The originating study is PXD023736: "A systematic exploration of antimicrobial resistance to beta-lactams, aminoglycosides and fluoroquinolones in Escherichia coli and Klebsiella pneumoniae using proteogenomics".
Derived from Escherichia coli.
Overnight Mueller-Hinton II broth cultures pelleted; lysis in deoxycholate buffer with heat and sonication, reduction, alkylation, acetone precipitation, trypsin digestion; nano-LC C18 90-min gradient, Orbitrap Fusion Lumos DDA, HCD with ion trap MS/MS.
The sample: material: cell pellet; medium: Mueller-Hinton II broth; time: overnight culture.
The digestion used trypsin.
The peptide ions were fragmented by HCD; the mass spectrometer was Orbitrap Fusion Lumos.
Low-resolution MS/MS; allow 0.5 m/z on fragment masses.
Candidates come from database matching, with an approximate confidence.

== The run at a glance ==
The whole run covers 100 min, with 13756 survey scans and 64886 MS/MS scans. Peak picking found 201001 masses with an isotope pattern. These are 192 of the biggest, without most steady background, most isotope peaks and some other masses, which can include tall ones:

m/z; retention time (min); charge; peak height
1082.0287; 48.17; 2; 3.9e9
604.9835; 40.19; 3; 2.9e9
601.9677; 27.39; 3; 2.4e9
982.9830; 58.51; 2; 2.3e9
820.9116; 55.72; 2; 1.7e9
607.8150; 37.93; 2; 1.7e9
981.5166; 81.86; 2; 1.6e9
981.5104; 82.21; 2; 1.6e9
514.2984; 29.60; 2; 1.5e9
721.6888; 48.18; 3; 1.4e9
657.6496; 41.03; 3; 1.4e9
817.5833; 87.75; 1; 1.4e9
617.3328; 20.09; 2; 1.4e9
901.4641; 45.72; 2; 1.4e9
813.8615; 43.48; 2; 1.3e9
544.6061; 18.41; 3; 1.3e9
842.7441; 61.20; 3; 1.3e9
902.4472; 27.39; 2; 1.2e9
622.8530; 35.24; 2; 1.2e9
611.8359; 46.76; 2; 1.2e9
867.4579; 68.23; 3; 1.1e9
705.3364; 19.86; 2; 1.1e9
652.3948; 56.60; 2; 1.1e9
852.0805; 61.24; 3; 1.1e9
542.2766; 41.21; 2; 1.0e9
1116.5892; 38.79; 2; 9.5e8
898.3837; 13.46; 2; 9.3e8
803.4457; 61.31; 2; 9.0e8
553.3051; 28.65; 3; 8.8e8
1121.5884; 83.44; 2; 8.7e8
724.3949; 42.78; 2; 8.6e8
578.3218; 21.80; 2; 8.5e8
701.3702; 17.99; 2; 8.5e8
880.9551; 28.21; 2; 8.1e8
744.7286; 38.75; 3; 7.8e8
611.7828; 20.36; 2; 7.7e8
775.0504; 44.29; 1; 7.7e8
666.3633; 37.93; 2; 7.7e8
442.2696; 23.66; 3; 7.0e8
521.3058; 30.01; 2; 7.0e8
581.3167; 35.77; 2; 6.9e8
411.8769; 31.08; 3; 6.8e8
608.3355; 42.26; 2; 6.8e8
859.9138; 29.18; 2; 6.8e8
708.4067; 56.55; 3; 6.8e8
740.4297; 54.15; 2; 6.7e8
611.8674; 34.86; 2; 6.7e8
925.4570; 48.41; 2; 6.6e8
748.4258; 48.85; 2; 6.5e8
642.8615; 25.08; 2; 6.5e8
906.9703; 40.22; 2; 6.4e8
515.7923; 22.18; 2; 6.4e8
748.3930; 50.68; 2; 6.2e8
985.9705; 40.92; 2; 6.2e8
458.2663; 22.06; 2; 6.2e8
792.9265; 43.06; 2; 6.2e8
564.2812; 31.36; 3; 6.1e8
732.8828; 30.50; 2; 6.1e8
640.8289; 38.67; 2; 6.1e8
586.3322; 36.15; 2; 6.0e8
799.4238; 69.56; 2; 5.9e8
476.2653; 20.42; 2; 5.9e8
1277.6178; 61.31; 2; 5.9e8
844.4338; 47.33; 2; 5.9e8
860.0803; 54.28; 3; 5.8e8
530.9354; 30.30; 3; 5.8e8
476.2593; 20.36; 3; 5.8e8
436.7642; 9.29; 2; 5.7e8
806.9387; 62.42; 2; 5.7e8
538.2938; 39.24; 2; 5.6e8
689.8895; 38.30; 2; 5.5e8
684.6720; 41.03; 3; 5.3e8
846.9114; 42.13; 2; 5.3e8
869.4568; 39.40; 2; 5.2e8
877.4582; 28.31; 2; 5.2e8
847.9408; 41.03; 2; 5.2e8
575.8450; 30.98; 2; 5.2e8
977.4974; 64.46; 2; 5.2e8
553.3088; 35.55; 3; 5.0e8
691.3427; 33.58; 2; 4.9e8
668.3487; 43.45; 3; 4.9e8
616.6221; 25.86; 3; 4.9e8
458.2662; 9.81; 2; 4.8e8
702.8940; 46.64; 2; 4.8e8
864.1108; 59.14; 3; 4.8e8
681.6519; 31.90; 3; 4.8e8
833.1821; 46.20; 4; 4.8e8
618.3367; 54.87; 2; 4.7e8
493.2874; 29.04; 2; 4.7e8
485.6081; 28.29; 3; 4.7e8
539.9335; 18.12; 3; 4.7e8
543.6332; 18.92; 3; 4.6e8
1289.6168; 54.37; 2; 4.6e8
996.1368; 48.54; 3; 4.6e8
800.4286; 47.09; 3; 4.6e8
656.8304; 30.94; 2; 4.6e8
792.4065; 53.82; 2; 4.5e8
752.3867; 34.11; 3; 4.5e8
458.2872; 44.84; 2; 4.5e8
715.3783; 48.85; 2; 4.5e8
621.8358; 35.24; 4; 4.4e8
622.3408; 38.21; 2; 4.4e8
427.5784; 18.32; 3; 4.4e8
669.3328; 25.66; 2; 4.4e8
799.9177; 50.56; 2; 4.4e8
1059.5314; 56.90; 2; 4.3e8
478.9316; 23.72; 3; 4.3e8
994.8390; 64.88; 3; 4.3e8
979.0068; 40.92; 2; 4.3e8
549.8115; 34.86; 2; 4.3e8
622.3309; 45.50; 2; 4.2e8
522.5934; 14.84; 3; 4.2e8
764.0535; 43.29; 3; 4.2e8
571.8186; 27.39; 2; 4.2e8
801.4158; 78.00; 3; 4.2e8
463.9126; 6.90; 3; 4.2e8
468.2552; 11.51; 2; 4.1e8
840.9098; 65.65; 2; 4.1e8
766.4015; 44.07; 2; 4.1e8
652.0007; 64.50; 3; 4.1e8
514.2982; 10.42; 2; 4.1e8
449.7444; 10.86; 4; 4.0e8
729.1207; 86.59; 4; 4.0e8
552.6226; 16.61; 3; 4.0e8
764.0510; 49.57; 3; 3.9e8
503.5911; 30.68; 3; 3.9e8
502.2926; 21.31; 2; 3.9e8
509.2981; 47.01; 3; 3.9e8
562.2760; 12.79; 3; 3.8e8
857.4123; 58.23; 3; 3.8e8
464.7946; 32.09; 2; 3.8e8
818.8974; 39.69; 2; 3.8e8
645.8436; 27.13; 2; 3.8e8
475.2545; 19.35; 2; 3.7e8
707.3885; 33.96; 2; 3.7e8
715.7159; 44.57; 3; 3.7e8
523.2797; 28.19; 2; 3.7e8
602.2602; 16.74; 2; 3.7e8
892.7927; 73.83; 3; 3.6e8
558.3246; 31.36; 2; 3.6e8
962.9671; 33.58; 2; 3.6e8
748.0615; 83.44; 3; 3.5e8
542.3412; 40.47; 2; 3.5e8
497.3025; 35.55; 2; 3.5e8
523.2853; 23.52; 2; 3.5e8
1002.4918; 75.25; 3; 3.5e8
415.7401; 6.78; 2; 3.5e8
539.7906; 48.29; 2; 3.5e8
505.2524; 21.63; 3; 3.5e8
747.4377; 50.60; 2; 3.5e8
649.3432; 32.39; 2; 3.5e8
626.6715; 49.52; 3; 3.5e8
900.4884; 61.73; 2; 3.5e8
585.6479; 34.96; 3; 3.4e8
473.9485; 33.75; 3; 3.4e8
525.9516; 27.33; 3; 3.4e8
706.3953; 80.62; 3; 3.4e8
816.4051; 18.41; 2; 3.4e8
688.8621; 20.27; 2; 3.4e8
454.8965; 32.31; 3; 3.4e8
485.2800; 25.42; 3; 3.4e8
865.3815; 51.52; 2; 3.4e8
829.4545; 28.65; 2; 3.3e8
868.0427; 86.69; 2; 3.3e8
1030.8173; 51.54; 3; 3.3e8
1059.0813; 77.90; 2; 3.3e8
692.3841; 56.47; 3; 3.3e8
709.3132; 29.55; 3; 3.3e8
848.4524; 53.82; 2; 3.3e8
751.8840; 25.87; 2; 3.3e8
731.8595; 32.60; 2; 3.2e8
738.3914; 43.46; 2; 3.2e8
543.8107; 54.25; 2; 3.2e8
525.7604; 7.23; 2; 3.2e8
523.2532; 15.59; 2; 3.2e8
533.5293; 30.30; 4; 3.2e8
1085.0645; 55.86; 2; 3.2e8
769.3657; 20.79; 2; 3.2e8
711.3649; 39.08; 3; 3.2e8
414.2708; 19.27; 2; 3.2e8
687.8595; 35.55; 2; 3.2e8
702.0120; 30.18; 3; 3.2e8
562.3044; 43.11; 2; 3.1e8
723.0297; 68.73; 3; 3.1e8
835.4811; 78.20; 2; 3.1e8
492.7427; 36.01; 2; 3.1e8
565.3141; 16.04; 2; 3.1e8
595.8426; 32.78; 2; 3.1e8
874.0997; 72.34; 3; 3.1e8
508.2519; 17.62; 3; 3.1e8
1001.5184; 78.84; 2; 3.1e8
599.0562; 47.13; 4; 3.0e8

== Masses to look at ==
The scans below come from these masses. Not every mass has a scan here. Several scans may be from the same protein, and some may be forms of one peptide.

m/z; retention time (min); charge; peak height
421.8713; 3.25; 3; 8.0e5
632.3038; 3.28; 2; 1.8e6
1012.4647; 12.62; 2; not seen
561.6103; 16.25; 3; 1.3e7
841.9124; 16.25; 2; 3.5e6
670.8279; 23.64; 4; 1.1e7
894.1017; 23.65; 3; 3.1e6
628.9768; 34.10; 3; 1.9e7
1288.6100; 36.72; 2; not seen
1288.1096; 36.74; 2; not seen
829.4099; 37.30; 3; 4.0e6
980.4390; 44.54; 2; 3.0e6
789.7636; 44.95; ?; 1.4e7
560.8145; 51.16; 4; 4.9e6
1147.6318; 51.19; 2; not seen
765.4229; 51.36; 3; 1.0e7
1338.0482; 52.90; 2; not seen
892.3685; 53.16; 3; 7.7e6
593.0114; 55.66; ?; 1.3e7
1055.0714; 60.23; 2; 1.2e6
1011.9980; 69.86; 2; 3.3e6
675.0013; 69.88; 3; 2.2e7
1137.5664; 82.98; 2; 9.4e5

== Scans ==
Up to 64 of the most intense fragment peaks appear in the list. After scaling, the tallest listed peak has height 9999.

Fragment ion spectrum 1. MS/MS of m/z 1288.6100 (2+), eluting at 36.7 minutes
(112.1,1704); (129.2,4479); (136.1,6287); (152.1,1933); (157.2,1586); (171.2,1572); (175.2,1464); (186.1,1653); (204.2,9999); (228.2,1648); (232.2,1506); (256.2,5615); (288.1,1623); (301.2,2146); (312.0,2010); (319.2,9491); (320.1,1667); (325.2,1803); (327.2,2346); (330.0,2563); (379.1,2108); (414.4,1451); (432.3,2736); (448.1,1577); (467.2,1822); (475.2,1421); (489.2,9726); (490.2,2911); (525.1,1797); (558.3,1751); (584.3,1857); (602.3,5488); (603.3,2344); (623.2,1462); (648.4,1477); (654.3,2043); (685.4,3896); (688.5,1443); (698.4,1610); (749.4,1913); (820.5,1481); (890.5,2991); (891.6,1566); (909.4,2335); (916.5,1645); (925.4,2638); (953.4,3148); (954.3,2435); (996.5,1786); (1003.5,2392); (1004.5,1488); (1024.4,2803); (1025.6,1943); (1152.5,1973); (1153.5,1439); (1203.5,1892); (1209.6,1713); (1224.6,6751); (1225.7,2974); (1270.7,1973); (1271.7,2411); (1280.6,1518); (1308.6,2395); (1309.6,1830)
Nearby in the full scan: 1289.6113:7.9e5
Candidates, best first: {"GVVAC[Carbamidomethyl]SAGNHAQGVSLSC[Carbamidomethyl]AM[Oxidation]LGIDGK picked at isotope +1": "98%"}
Source protein: L-threonine dehydratase catabolic TdcB (tdcB, P0AGF8)
Peak annotations:
129.2 a2
157.2 b2
186.1 y2-H2O
204.2 y2
228.2 a3
256.2 b3
301.2 y3-H2O
319.2 y3
327.2 b4
432.3 y4
489.2 y5
490.2 y5 isotope
584.3 y6-H2O
602.3 y6
603.3 y6 isotope
749.4 y7
820.5 y8
925.4 a10
953.4 b10
954.3 b10 isotope
996.5 a11
1024.4 b11
1025.6 b11 isotope
1152.5 b12
1153.5 b12 isotope
1209.6 b13
1308.6 b14
1309.6 b14 isotope

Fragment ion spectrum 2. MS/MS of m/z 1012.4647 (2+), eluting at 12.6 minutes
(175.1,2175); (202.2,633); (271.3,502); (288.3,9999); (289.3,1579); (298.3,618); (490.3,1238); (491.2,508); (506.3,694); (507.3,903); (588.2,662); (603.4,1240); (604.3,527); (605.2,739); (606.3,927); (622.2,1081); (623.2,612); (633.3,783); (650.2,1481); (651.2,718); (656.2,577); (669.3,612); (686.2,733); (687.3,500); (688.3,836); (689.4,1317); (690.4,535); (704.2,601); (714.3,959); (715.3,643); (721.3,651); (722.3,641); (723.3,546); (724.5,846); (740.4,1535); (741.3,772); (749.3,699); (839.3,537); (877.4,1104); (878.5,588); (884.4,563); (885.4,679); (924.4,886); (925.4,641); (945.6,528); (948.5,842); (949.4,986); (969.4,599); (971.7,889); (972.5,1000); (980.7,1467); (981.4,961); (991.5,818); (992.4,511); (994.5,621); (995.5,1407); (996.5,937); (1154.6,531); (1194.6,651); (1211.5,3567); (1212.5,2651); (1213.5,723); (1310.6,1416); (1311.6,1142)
Candidates, best first: {"SNM[Oxidation]NNHVGYNHHLSDIR": "99%"}
Source protein: Putative aminohydrolase SsnA (ssnA, Q46812)
Peak annotations:
175.1 y1
202.2 b2
288.3 y2
490.3 y4
491.2 y4 isotope
603.4 y5
604.3 y5 isotope
606.3 y10++
686.2 a6
714.3 b6
724.5 y12++
740.4 y6
741.3 y6 isotope
877.4 y7
878.5 y7 isotope
991.5 y8
992.4 y8 isotope
1154.6 y9
1194.6 y10-NH3
1211.5 y10
1212.5 y10 isotope
1310.6 y11
1311.6 y11 isotope

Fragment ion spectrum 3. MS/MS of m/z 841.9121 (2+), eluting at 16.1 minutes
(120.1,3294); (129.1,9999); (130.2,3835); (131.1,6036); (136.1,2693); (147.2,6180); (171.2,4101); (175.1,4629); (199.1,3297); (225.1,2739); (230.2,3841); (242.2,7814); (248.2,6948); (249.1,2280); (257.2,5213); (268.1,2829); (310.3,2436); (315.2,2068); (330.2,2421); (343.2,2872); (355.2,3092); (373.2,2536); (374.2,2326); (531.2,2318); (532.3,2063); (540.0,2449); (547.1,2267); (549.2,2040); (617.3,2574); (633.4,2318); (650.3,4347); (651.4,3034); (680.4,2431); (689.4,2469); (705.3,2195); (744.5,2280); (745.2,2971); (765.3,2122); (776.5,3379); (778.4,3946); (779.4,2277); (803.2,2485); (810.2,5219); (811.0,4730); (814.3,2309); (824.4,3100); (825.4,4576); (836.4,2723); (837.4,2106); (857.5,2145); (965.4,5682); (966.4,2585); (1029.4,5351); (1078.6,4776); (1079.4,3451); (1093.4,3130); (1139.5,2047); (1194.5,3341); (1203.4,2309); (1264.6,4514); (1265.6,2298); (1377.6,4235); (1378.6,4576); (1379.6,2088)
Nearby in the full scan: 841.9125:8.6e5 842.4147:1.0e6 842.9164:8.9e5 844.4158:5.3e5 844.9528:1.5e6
Candidates, best first: {"IQTM[Oxidation]DNQADRFVTK": "99%"}
Source protein: Modulator of FtsH protease HflC (hflC, P0ABC5)
Peak annotations:
120.1 immonium F
129.1 y1-H2O
147.2 y1
225.1 b2-NH3
242.2 b2
248.2 y2
315.2 a3
330.2 y3-NH3
343.2 b3
540.0 y9++
633.4 y5-NH3
650.3 y5
836.4 y7
1078.6 y9
1079.4 y9 isotope

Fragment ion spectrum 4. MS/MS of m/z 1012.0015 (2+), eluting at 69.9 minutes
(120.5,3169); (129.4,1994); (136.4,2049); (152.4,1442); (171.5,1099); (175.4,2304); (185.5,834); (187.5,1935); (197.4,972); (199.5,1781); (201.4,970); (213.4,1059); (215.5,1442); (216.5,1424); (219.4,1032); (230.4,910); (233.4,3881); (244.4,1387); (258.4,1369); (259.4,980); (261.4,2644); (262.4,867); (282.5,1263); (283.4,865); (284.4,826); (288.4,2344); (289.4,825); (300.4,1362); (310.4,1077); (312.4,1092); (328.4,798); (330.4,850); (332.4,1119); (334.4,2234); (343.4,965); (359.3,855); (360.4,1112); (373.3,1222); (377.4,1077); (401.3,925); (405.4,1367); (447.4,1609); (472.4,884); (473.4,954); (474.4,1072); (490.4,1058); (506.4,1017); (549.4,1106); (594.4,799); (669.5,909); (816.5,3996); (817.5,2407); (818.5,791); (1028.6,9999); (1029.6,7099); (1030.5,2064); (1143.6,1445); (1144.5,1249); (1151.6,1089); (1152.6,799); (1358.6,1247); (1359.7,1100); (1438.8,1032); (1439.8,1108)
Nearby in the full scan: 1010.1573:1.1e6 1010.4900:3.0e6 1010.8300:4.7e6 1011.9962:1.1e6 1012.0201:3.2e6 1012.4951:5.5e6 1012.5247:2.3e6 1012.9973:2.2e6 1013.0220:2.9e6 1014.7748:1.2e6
Candidates, best first: {"LFADAFSKDPDFYAFIR": "99%"}
Source protein: Modulator of FtsH protease HflC (hflC, P0ABC5)
Peak annotations:
120.5 immonium F
175.4 y1
233.4 a2
261.4 b2
288.4 y2
332.4 b3
447.4 b4
490.4 a5
506.4 y4
669.5 y5
816.5 y6
817.5 y6 isotope
1028.6 y8
1029.6 y8 isotope
1143.6 y9
1144.5 y9 isotope
1358.6 y11
1359.7 y11 isotope

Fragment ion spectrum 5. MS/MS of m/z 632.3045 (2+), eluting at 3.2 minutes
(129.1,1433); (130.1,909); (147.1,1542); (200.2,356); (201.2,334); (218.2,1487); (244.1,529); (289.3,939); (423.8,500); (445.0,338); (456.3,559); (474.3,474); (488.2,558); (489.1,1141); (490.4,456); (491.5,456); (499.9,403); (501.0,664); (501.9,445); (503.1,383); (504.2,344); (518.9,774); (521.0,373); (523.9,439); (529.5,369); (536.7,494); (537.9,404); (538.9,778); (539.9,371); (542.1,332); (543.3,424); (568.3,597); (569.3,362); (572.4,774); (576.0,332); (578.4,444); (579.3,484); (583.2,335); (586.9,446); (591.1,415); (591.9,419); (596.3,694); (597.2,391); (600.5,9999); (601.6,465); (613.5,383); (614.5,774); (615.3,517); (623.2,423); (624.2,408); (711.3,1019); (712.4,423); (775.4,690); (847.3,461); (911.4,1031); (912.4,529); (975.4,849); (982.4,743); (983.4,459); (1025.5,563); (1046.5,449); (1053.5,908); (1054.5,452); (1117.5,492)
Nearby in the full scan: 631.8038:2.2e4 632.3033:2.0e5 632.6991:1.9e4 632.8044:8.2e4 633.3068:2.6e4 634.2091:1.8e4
Candidates, best first: {"IM[Oxidation]RGEGDAEAAK": "99%"}
Source protein: Modulator of FtsH protease HflC (hflC, P0ABC5)
Peak annotations:
129.1 y1-H2O
147.1 y1
200.2 y2-H2O
218.2 y2
289.3 y3
456.3 b4-H2O
474.3 b4
489.1 y5
775.4 b7
847.3 y9
975.4 b9
1046.5 b10
1117.5 b11

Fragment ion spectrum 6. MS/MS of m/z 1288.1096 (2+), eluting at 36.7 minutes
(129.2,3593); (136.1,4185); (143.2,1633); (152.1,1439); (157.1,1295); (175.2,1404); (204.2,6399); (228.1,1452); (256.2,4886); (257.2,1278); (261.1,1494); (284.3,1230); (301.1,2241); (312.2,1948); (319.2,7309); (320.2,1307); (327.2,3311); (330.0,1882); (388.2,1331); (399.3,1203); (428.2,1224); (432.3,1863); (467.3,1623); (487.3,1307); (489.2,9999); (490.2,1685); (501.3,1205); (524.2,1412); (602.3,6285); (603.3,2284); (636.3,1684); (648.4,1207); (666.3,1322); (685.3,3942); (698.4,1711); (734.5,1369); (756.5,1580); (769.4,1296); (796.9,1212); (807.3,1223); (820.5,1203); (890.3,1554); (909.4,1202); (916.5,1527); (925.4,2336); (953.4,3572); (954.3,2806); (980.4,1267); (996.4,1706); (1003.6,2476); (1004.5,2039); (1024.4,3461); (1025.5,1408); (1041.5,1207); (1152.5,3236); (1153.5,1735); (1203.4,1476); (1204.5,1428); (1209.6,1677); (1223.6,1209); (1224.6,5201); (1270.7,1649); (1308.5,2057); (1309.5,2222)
Candidates, best first: {"GVVAC[Carbamidomethyl]SAGNHAQGVSLSC[Carbamidomethyl]AM[Oxidation]LGIDGK": "99%"}
Source protein: L-threonine dehydratase catabolic TdcB (tdcB, P0AGF8)
Peak annotations:
129.2 a2
157.1 b2
204.2 y2
228.1 a3
256.2 b3
319.2 y3
327.2 b4
432.3 y4
487.3 b5
489.2 y5
490.2 y5 isotope
602.3 y6
603.3 y6 isotope
698.4 b15++
820.5 y8
925.4 a10
953.4 b10
980.4 y9
996.4 a11
1024.4 b11
1025.5 b11 isotope
1152.5 b12
1153.5 b12 isotope
1209.6 b13
1308.5 b14

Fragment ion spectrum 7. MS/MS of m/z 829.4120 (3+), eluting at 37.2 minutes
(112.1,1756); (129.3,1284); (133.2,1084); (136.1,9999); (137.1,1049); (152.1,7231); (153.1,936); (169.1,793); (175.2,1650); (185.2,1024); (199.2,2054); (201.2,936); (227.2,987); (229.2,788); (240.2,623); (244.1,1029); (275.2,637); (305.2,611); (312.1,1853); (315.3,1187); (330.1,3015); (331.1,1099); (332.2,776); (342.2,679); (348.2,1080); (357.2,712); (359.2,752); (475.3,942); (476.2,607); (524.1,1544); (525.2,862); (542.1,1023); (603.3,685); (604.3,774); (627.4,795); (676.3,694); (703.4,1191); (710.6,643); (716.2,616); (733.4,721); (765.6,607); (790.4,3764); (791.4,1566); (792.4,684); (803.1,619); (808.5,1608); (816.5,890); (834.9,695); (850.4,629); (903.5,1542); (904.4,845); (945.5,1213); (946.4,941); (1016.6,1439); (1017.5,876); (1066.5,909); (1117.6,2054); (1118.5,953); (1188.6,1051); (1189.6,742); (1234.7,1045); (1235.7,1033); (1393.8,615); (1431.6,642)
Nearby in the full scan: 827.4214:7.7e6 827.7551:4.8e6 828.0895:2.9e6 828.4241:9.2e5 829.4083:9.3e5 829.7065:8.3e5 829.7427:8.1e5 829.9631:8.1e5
Candidates, best first: {"SGC[Carbamidomethyl]TSVIDHHASPAYIGGSLSTLR": "90%"}
Source protein: Putative aminohydrolase SsnA (ssnA, Q46812)
Peak annotations:
136.1 immonium Y
175.2 y1
305.2 b3
475.3 b5-H2O
676.3 y6
733.4 y7
765.6 y15++
790.4 y8
791.4 y8 isotope
903.5 y9
904.4 y9 isotope
1066.5 y10
1234.7 y12

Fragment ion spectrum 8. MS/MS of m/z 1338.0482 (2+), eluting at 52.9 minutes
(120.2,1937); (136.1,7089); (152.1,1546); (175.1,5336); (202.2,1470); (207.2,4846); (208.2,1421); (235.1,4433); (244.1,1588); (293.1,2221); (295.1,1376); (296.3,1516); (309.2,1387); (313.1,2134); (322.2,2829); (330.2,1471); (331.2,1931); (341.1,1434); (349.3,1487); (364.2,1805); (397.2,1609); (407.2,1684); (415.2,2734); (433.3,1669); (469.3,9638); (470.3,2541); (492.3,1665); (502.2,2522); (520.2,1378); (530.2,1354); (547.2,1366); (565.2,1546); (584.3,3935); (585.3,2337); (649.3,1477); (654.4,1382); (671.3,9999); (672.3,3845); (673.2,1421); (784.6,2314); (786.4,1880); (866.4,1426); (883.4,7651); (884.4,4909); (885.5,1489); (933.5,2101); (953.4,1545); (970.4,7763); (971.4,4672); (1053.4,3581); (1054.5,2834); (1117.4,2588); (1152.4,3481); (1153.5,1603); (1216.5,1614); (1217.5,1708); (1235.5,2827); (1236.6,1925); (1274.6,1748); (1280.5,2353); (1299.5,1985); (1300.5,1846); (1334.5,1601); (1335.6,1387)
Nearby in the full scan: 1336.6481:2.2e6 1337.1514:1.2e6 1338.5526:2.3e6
Candidates, best first: {"AYENSFSGNQDVM[Oxidation]VM[Oxidation]SPDSDFFR": "99%"}
Source protein: Modulator of FtsH protease HflC (hflC, P0ABC5)
Peak annotations:
120.2 immonium F
136.1 immonium Y
175.1 y1
207.2 a2
235.1 b2
322.2 y2
364.2 b3
469.3 y3
470.3 y3 isotope
547.2 b5-H2O
565.2 b5
584.3 y4
654.4 y5-NH3
671.3 y5
672.3 y5 isotope
786.4 y6
866.4 y7-NH3
883.4 y7
884.4 y7 isotope
953.4 b9-NH3 or y8-NH3
970.4 y8 or b9
1117.4 y9
1216.5 y10

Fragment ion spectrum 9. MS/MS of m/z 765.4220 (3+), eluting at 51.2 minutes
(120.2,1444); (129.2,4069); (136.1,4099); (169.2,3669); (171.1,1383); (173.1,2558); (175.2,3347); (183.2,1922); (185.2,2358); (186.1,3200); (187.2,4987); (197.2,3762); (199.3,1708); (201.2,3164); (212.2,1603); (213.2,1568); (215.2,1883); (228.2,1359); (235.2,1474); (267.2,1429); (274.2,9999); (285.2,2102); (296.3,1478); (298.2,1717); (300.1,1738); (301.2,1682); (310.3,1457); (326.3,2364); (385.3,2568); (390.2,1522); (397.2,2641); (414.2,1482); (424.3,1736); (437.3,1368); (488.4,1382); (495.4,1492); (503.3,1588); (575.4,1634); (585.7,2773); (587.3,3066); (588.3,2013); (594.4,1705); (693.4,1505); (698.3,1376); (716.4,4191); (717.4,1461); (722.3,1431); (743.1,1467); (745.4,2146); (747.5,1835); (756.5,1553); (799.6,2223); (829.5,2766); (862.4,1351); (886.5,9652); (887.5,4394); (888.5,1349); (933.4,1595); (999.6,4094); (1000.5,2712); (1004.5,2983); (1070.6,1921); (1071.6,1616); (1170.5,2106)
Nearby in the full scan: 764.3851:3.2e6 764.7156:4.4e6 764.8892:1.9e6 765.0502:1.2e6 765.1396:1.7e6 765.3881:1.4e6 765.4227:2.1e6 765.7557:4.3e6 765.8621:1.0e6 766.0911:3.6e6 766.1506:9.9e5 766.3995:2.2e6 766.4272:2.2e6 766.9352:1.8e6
Candidates, best first: {"GKVPVINPNSM[Oxidation]AALGIEVVDVR": "99%"}
Source protein: Modulator of FtsH protease HflC (hflC, P0ABC5)
Peak annotations:
175.2 y1
186.1 b2
267.2 b3-H2O
274.2 y2
285.2 b3
488.4 y4
587.3 y5
594.4 b6
716.4 y6
717.4 y6 isotope
745.4 y14++
829.5 y7
886.5 y8
887.5 y8 isotope
999.6 y9
1000.5 y9 isotope
1070.6 y10
1071.6 y10 isotope

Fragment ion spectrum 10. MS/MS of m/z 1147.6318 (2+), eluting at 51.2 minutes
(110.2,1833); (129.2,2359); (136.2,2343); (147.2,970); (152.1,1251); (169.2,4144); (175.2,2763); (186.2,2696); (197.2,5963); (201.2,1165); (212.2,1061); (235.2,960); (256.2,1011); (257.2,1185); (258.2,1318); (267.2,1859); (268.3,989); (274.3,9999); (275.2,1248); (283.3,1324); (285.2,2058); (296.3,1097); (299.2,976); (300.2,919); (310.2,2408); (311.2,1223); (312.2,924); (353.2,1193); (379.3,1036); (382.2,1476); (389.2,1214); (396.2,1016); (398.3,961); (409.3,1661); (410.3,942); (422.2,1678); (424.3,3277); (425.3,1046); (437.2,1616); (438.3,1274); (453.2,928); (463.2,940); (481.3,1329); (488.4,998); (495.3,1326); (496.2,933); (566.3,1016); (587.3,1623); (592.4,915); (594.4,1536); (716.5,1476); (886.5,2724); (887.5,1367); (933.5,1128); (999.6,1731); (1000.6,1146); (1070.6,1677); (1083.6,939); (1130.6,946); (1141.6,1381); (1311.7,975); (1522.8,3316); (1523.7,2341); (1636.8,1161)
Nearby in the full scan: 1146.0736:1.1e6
The same neutral mass as scan 9, at another charge and at about the same time. The peaks in common include scan 9's y1, y2, y4, y5, y6, y8, y9 and y10.
Candidates, best first: {"GKVPVINPNSM[Oxidation]AALGIEVVDVR": "99%"}
Source protein: Modulator of FtsH protease HflC (hflC, P0ABC5)
Peak annotations:
169.2 b2-NH3
175.2 y1
186.2 b2
256.2 y2-H2O
257.2 a3 or y2-NH3
267.2 b3-H2O
274.3 y2
285.2 b3
382.2 b4
389.2 y3
453.2 a5
481.3 b5
488.4 y4
566.3 a6
587.3 y5
594.4 b6
716.5 y6
886.5 y8
887.5 y8 isotope
999.6 y9
1000.6 y9 isotope
1070.6 y10
1141.6 y11

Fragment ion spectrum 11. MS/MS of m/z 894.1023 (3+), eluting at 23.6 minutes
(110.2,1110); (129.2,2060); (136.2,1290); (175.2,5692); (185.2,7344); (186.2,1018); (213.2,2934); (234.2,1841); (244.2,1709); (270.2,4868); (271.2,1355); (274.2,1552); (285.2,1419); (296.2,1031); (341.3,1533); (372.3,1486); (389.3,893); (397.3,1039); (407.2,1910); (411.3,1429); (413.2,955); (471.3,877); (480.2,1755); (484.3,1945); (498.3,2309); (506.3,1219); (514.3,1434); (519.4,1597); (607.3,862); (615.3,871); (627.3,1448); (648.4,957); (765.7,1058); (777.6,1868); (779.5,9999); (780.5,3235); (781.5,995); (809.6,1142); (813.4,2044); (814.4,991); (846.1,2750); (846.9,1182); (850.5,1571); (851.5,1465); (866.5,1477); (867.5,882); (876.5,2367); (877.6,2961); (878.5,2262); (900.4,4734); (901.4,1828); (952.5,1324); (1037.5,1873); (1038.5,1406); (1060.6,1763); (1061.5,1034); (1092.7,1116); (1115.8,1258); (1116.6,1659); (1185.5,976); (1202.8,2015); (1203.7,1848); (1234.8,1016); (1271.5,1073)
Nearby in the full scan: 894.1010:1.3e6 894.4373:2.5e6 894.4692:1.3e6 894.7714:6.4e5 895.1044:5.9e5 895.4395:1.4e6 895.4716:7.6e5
Candidates, best first: {"VIGVQSENVHGM[Oxidation]AASFHSGEITTHR": "99%"}
Source protein: L-threonine dehydratase catabolic TdcB (tdcB, P0AGF8)
Peak annotations:
110.2 immonium H
175.2 y1
185.2 a2
213.2 b2
270.2 b3
341.3 a4
407.2 y7++
413.2 y3
514.3 y4
519.4 y9++
627.3 y5
809.6 y15++
813.4 y7
814.4 y7 isotope
900.4 y8
901.4 y8 isotope
1037.5 y9
1038.5 y9 isotope
1092.7 y20++
1234.8 y23++
1271.5 y11

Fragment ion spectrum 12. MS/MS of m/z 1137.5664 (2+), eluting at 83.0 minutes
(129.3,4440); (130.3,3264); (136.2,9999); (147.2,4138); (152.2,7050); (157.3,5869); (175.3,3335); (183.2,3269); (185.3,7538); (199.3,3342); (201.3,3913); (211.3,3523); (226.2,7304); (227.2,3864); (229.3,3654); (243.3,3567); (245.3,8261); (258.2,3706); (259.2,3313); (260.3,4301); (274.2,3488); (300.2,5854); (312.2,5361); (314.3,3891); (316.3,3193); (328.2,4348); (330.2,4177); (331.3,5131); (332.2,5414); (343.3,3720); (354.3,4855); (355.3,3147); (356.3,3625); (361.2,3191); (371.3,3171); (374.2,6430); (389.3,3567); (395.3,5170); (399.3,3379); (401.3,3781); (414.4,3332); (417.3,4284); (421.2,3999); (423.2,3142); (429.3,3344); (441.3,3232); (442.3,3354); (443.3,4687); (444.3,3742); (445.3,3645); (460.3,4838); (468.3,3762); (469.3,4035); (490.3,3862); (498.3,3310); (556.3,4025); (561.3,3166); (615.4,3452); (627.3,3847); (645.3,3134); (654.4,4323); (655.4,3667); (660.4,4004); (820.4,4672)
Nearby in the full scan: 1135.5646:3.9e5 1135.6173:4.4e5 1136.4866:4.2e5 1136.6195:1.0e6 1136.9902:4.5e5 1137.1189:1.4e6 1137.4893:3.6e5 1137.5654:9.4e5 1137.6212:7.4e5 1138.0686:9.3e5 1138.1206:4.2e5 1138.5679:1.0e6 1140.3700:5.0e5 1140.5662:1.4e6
Candidates, best first: {"ALDEESLYYSGLIC[Carbamidomethyl]SLEAIK": "99%"}
Source protein: Putative aminohydrolase SsnA (ssnA, Q46812)
Peak annotations:
136.2 immonium Y
147.2 y1
157.3 a2
185.3 b2
260.3 y2
300.2 b3
331.3 y3
429.3 b4
460.3 y4
627.3 b6-H2O
645.3 b6
660.4 y6
820.4 y7

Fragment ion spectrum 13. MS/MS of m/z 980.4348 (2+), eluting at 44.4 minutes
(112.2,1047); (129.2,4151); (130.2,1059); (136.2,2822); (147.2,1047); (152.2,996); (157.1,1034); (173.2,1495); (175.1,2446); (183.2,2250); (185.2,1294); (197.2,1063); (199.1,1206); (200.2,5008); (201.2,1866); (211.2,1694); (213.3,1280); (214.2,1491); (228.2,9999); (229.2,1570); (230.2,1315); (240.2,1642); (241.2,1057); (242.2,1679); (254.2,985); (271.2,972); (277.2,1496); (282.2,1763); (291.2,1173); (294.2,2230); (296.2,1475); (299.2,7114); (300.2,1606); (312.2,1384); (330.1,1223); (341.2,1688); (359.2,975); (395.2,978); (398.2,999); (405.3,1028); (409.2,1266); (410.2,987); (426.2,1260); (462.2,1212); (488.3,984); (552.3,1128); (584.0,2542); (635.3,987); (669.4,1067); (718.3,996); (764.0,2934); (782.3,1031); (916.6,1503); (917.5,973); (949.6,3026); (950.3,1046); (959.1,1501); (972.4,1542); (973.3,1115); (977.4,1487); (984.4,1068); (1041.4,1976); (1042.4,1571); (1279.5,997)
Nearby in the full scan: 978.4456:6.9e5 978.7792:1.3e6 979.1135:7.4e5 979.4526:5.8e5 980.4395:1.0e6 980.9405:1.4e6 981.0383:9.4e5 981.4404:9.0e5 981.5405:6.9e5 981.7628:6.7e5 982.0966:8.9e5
Candidates, best first: {"NLALGTDGIGSDM[Oxidation]FEEM[Oxidation]K": "90%"}
Source protein: Putative aminohydrolase SsnA (ssnA, Q46812)
Peak annotations:
129.2 y1-H2O
147.2 y1
200.2 a2
211.2 b2-NH3
228.2 b2
271.2 a3
277.2 y2-NH3
282.2 b3-NH3
294.2 y2
299.2 b3
395.2 b4-NH3
552.3 y4

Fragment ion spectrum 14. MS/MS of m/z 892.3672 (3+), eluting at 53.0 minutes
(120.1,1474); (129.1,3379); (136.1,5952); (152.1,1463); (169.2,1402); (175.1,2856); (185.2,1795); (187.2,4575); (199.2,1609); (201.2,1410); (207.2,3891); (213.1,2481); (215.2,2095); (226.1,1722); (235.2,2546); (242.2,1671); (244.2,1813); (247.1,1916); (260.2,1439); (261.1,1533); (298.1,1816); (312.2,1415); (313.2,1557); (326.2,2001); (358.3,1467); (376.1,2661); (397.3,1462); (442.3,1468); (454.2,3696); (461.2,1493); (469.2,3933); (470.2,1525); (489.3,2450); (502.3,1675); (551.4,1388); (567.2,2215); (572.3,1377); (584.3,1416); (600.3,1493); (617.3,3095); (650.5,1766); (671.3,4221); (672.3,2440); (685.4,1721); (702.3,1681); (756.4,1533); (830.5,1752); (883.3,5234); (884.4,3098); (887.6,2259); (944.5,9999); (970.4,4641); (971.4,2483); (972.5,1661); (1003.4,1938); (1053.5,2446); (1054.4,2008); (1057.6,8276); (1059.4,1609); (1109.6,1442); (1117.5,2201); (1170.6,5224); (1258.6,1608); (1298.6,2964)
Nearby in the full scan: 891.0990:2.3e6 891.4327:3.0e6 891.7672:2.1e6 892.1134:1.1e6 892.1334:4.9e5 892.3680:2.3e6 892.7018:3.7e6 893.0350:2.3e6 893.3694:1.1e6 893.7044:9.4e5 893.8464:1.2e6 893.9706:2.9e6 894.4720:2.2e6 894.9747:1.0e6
Same neutral mass as scan 8, at another charge and at about the same time. Recurring here: scan 8's y1, y3, y4, y5, y7 and y9.
Candidates, best first: {"AYENSFSGNQDVM[Oxidation]VM[Oxidation]SPDSDFFR": "90%"}
Source protein: Modulator of FtsH protease HflC (hflC, P0ABC5)
Peak annotations:
120.1 immonium F
136.1 immonium Y
175.1 y1
207.2 a2
235.2 y3++ or b2
442.3 y7++
461.2 b4-NH3
469.2 y3
470.2 y3 isotope
584.3 y4
671.3 y5
672.3 y5 isotope
883.3 y7
884.4 y7 isotope
970.4 y8 or b9
1003.4 b18++
1117.5 y9

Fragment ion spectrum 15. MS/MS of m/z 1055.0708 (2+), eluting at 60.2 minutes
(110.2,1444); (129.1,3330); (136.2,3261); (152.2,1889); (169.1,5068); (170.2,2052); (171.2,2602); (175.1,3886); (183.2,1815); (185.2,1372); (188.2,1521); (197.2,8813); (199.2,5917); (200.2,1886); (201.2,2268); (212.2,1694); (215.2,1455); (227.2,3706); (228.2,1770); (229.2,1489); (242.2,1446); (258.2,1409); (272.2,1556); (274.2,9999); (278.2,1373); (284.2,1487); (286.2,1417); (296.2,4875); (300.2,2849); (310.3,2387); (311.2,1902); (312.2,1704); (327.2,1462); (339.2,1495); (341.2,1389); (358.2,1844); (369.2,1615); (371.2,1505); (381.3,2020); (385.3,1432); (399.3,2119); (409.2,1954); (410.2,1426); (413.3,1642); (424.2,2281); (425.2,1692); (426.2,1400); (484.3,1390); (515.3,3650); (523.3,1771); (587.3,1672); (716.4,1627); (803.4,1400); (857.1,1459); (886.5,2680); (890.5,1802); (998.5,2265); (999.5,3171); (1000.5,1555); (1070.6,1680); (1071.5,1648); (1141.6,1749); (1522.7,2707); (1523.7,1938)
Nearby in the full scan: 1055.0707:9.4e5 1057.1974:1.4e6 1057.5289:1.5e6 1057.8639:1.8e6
Compared with scan 9, this peptide measures about 185.12 Da lighter. The peaks in common include scan 9's y1, y2, y5, y8, y9 and y10. Shifted by that mass: scan 9's b6 to 409.2 (b4 here).
Candidates, best first: {"VPVINPNSM[Oxidation]AALGIEVVDVR": "99%"}
Source protein: Modulator of FtsH protease HflC (hflC, P0ABC5)
Peak annotations:
169.1 a2
175.1 y1
197.2 b2
274.2 y2
278.2 b3-H2O
296.2 b3
371.2 y3-H2O
381.3 a4
409.2 b4
523.3 b5
587.3 y5
716.4 y6 or b7-H2O
803.4 b8-H2O
886.5 y8
999.5 y9
1000.5 y9 isotope
1070.6 y10
1141.6 y11
1522.7 b15
1523.7 b15 isotope

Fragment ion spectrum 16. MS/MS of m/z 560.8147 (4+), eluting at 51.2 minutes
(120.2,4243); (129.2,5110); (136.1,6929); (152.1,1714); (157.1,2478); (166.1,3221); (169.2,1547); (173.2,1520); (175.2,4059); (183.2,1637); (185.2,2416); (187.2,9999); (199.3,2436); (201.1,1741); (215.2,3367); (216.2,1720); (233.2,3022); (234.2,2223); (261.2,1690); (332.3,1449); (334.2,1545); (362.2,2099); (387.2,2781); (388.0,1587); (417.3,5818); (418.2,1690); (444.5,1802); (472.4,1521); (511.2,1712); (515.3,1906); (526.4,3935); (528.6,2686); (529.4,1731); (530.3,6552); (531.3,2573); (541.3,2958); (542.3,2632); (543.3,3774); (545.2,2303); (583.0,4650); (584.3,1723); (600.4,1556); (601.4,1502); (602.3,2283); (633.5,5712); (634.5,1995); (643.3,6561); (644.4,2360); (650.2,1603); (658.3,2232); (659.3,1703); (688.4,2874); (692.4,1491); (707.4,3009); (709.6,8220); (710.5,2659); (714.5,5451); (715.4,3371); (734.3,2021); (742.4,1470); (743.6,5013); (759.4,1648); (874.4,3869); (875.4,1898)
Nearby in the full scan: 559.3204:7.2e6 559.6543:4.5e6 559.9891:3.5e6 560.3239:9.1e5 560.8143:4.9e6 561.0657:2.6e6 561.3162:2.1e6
Candidates, best first: {"TLVAHGLYLSKDDIALLNQR": "99%"}
Source protein: a variant or close relative of Putative aminohydrolase SsnA (ssnA, Q46812)
Peak annotations:
136.1 immonium Y
152.1 y2++
157.1 y1-H2O
175.2 y1
187.2 a2
215.2 b2
417.3 y3
418.2 y3 isotope
528.6 b10++
530.3 y4
531.3 y4 isotope
643.3 y5
644.4 y5 isotope
650.2 b12++
692.4 b7
707.4 b13++
714.5 y6

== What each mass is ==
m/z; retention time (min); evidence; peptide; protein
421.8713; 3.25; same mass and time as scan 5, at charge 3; IM[Oxidation]RGEGDAEAAK; hflC
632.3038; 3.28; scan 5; IM[Oxidation]RGEGDAEAAK; hflC
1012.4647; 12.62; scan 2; SNM[Oxidation]NNHVGYNHHLSDIR; ssnA
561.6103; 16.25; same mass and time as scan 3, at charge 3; IQTM[Oxidation]DNQADRFVTK; hflC
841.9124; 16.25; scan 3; IQTM[Oxidation]DNQADRFVTK; hflC
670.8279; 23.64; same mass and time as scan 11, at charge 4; VIGVQSENVHGM[Oxidation]AASFHSGEITTHR; tdcB
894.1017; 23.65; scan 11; VIGVQSENVHGM[Oxidation]AASFHSGEITTHR; tdcB
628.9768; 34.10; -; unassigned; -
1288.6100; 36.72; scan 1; GVVAC[Carbamidomethyl]SAGNHAQGVSLSC[Carbamidomethyl]AM[Oxidation]LGIDGK picked at isotope +1; tdcB
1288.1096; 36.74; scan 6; GVVAC[Carbamidomethyl]SAGNHAQGVSLSC[Carbamidomethyl]AM[Oxidation]LGIDGK; tdcB
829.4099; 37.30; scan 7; SGC[Carbamidomethyl]TSVIDHHASPAYIGGSLSTLR; ssnA
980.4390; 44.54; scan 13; NLALGTDGIGSDM[Oxidation]FEEM[Oxidation]K; ssnA
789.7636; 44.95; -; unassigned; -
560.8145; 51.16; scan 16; TLVAHGLYLSKDDIALLNQR; a variant or close relative of ssnA
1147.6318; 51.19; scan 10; GKVPVINPNSM[Oxidation]AALGIEVVDVR; hflC
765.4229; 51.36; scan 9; GKVPVINPNSM[Oxidation]AALGIEVVDVR; hflC
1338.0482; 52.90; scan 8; AYENSFSGNQDVM[Oxidation]VM[Oxidation]SPDSDFFR; hflC
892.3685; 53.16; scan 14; AYENSFSGNQDVM[Oxidation]VM[Oxidation]SPDSDFFR; hflC
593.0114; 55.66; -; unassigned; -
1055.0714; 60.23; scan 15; VPVINPNSM[Oxidation]AALGIEVVDVR; hflC
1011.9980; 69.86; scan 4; LFADAFSKDPDFYAFIR; hflC
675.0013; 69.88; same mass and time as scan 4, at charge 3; LFADAFSKDPDFYAFIR; hflC
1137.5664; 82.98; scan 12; ALDEESLYYSGLIC[Carbamidomethyl]SLEAIK; ssnA

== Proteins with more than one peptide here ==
- Scans 1, 6 and 11: 2 peptides of L-threonine dehydratase catabolic TdcB (tdcB, P0AGF8). These scans cover residues 77-102 and 205-229 of its 329 residues.
- Scans 2, 7, 12, 13 and 16: 5 peptides of Putative aminohydrolase SsnA (ssnA, Q46812) or of its close relatives.
- Scans 3, 4, 5, 8, 9, 10, 14 and 15: 6 peptides of Modulator of FtsH protease HflC (hflC, P0ABC5). These scans cover residues 69-82, 188-209, 270-298 and 302-324 of its 334 residues.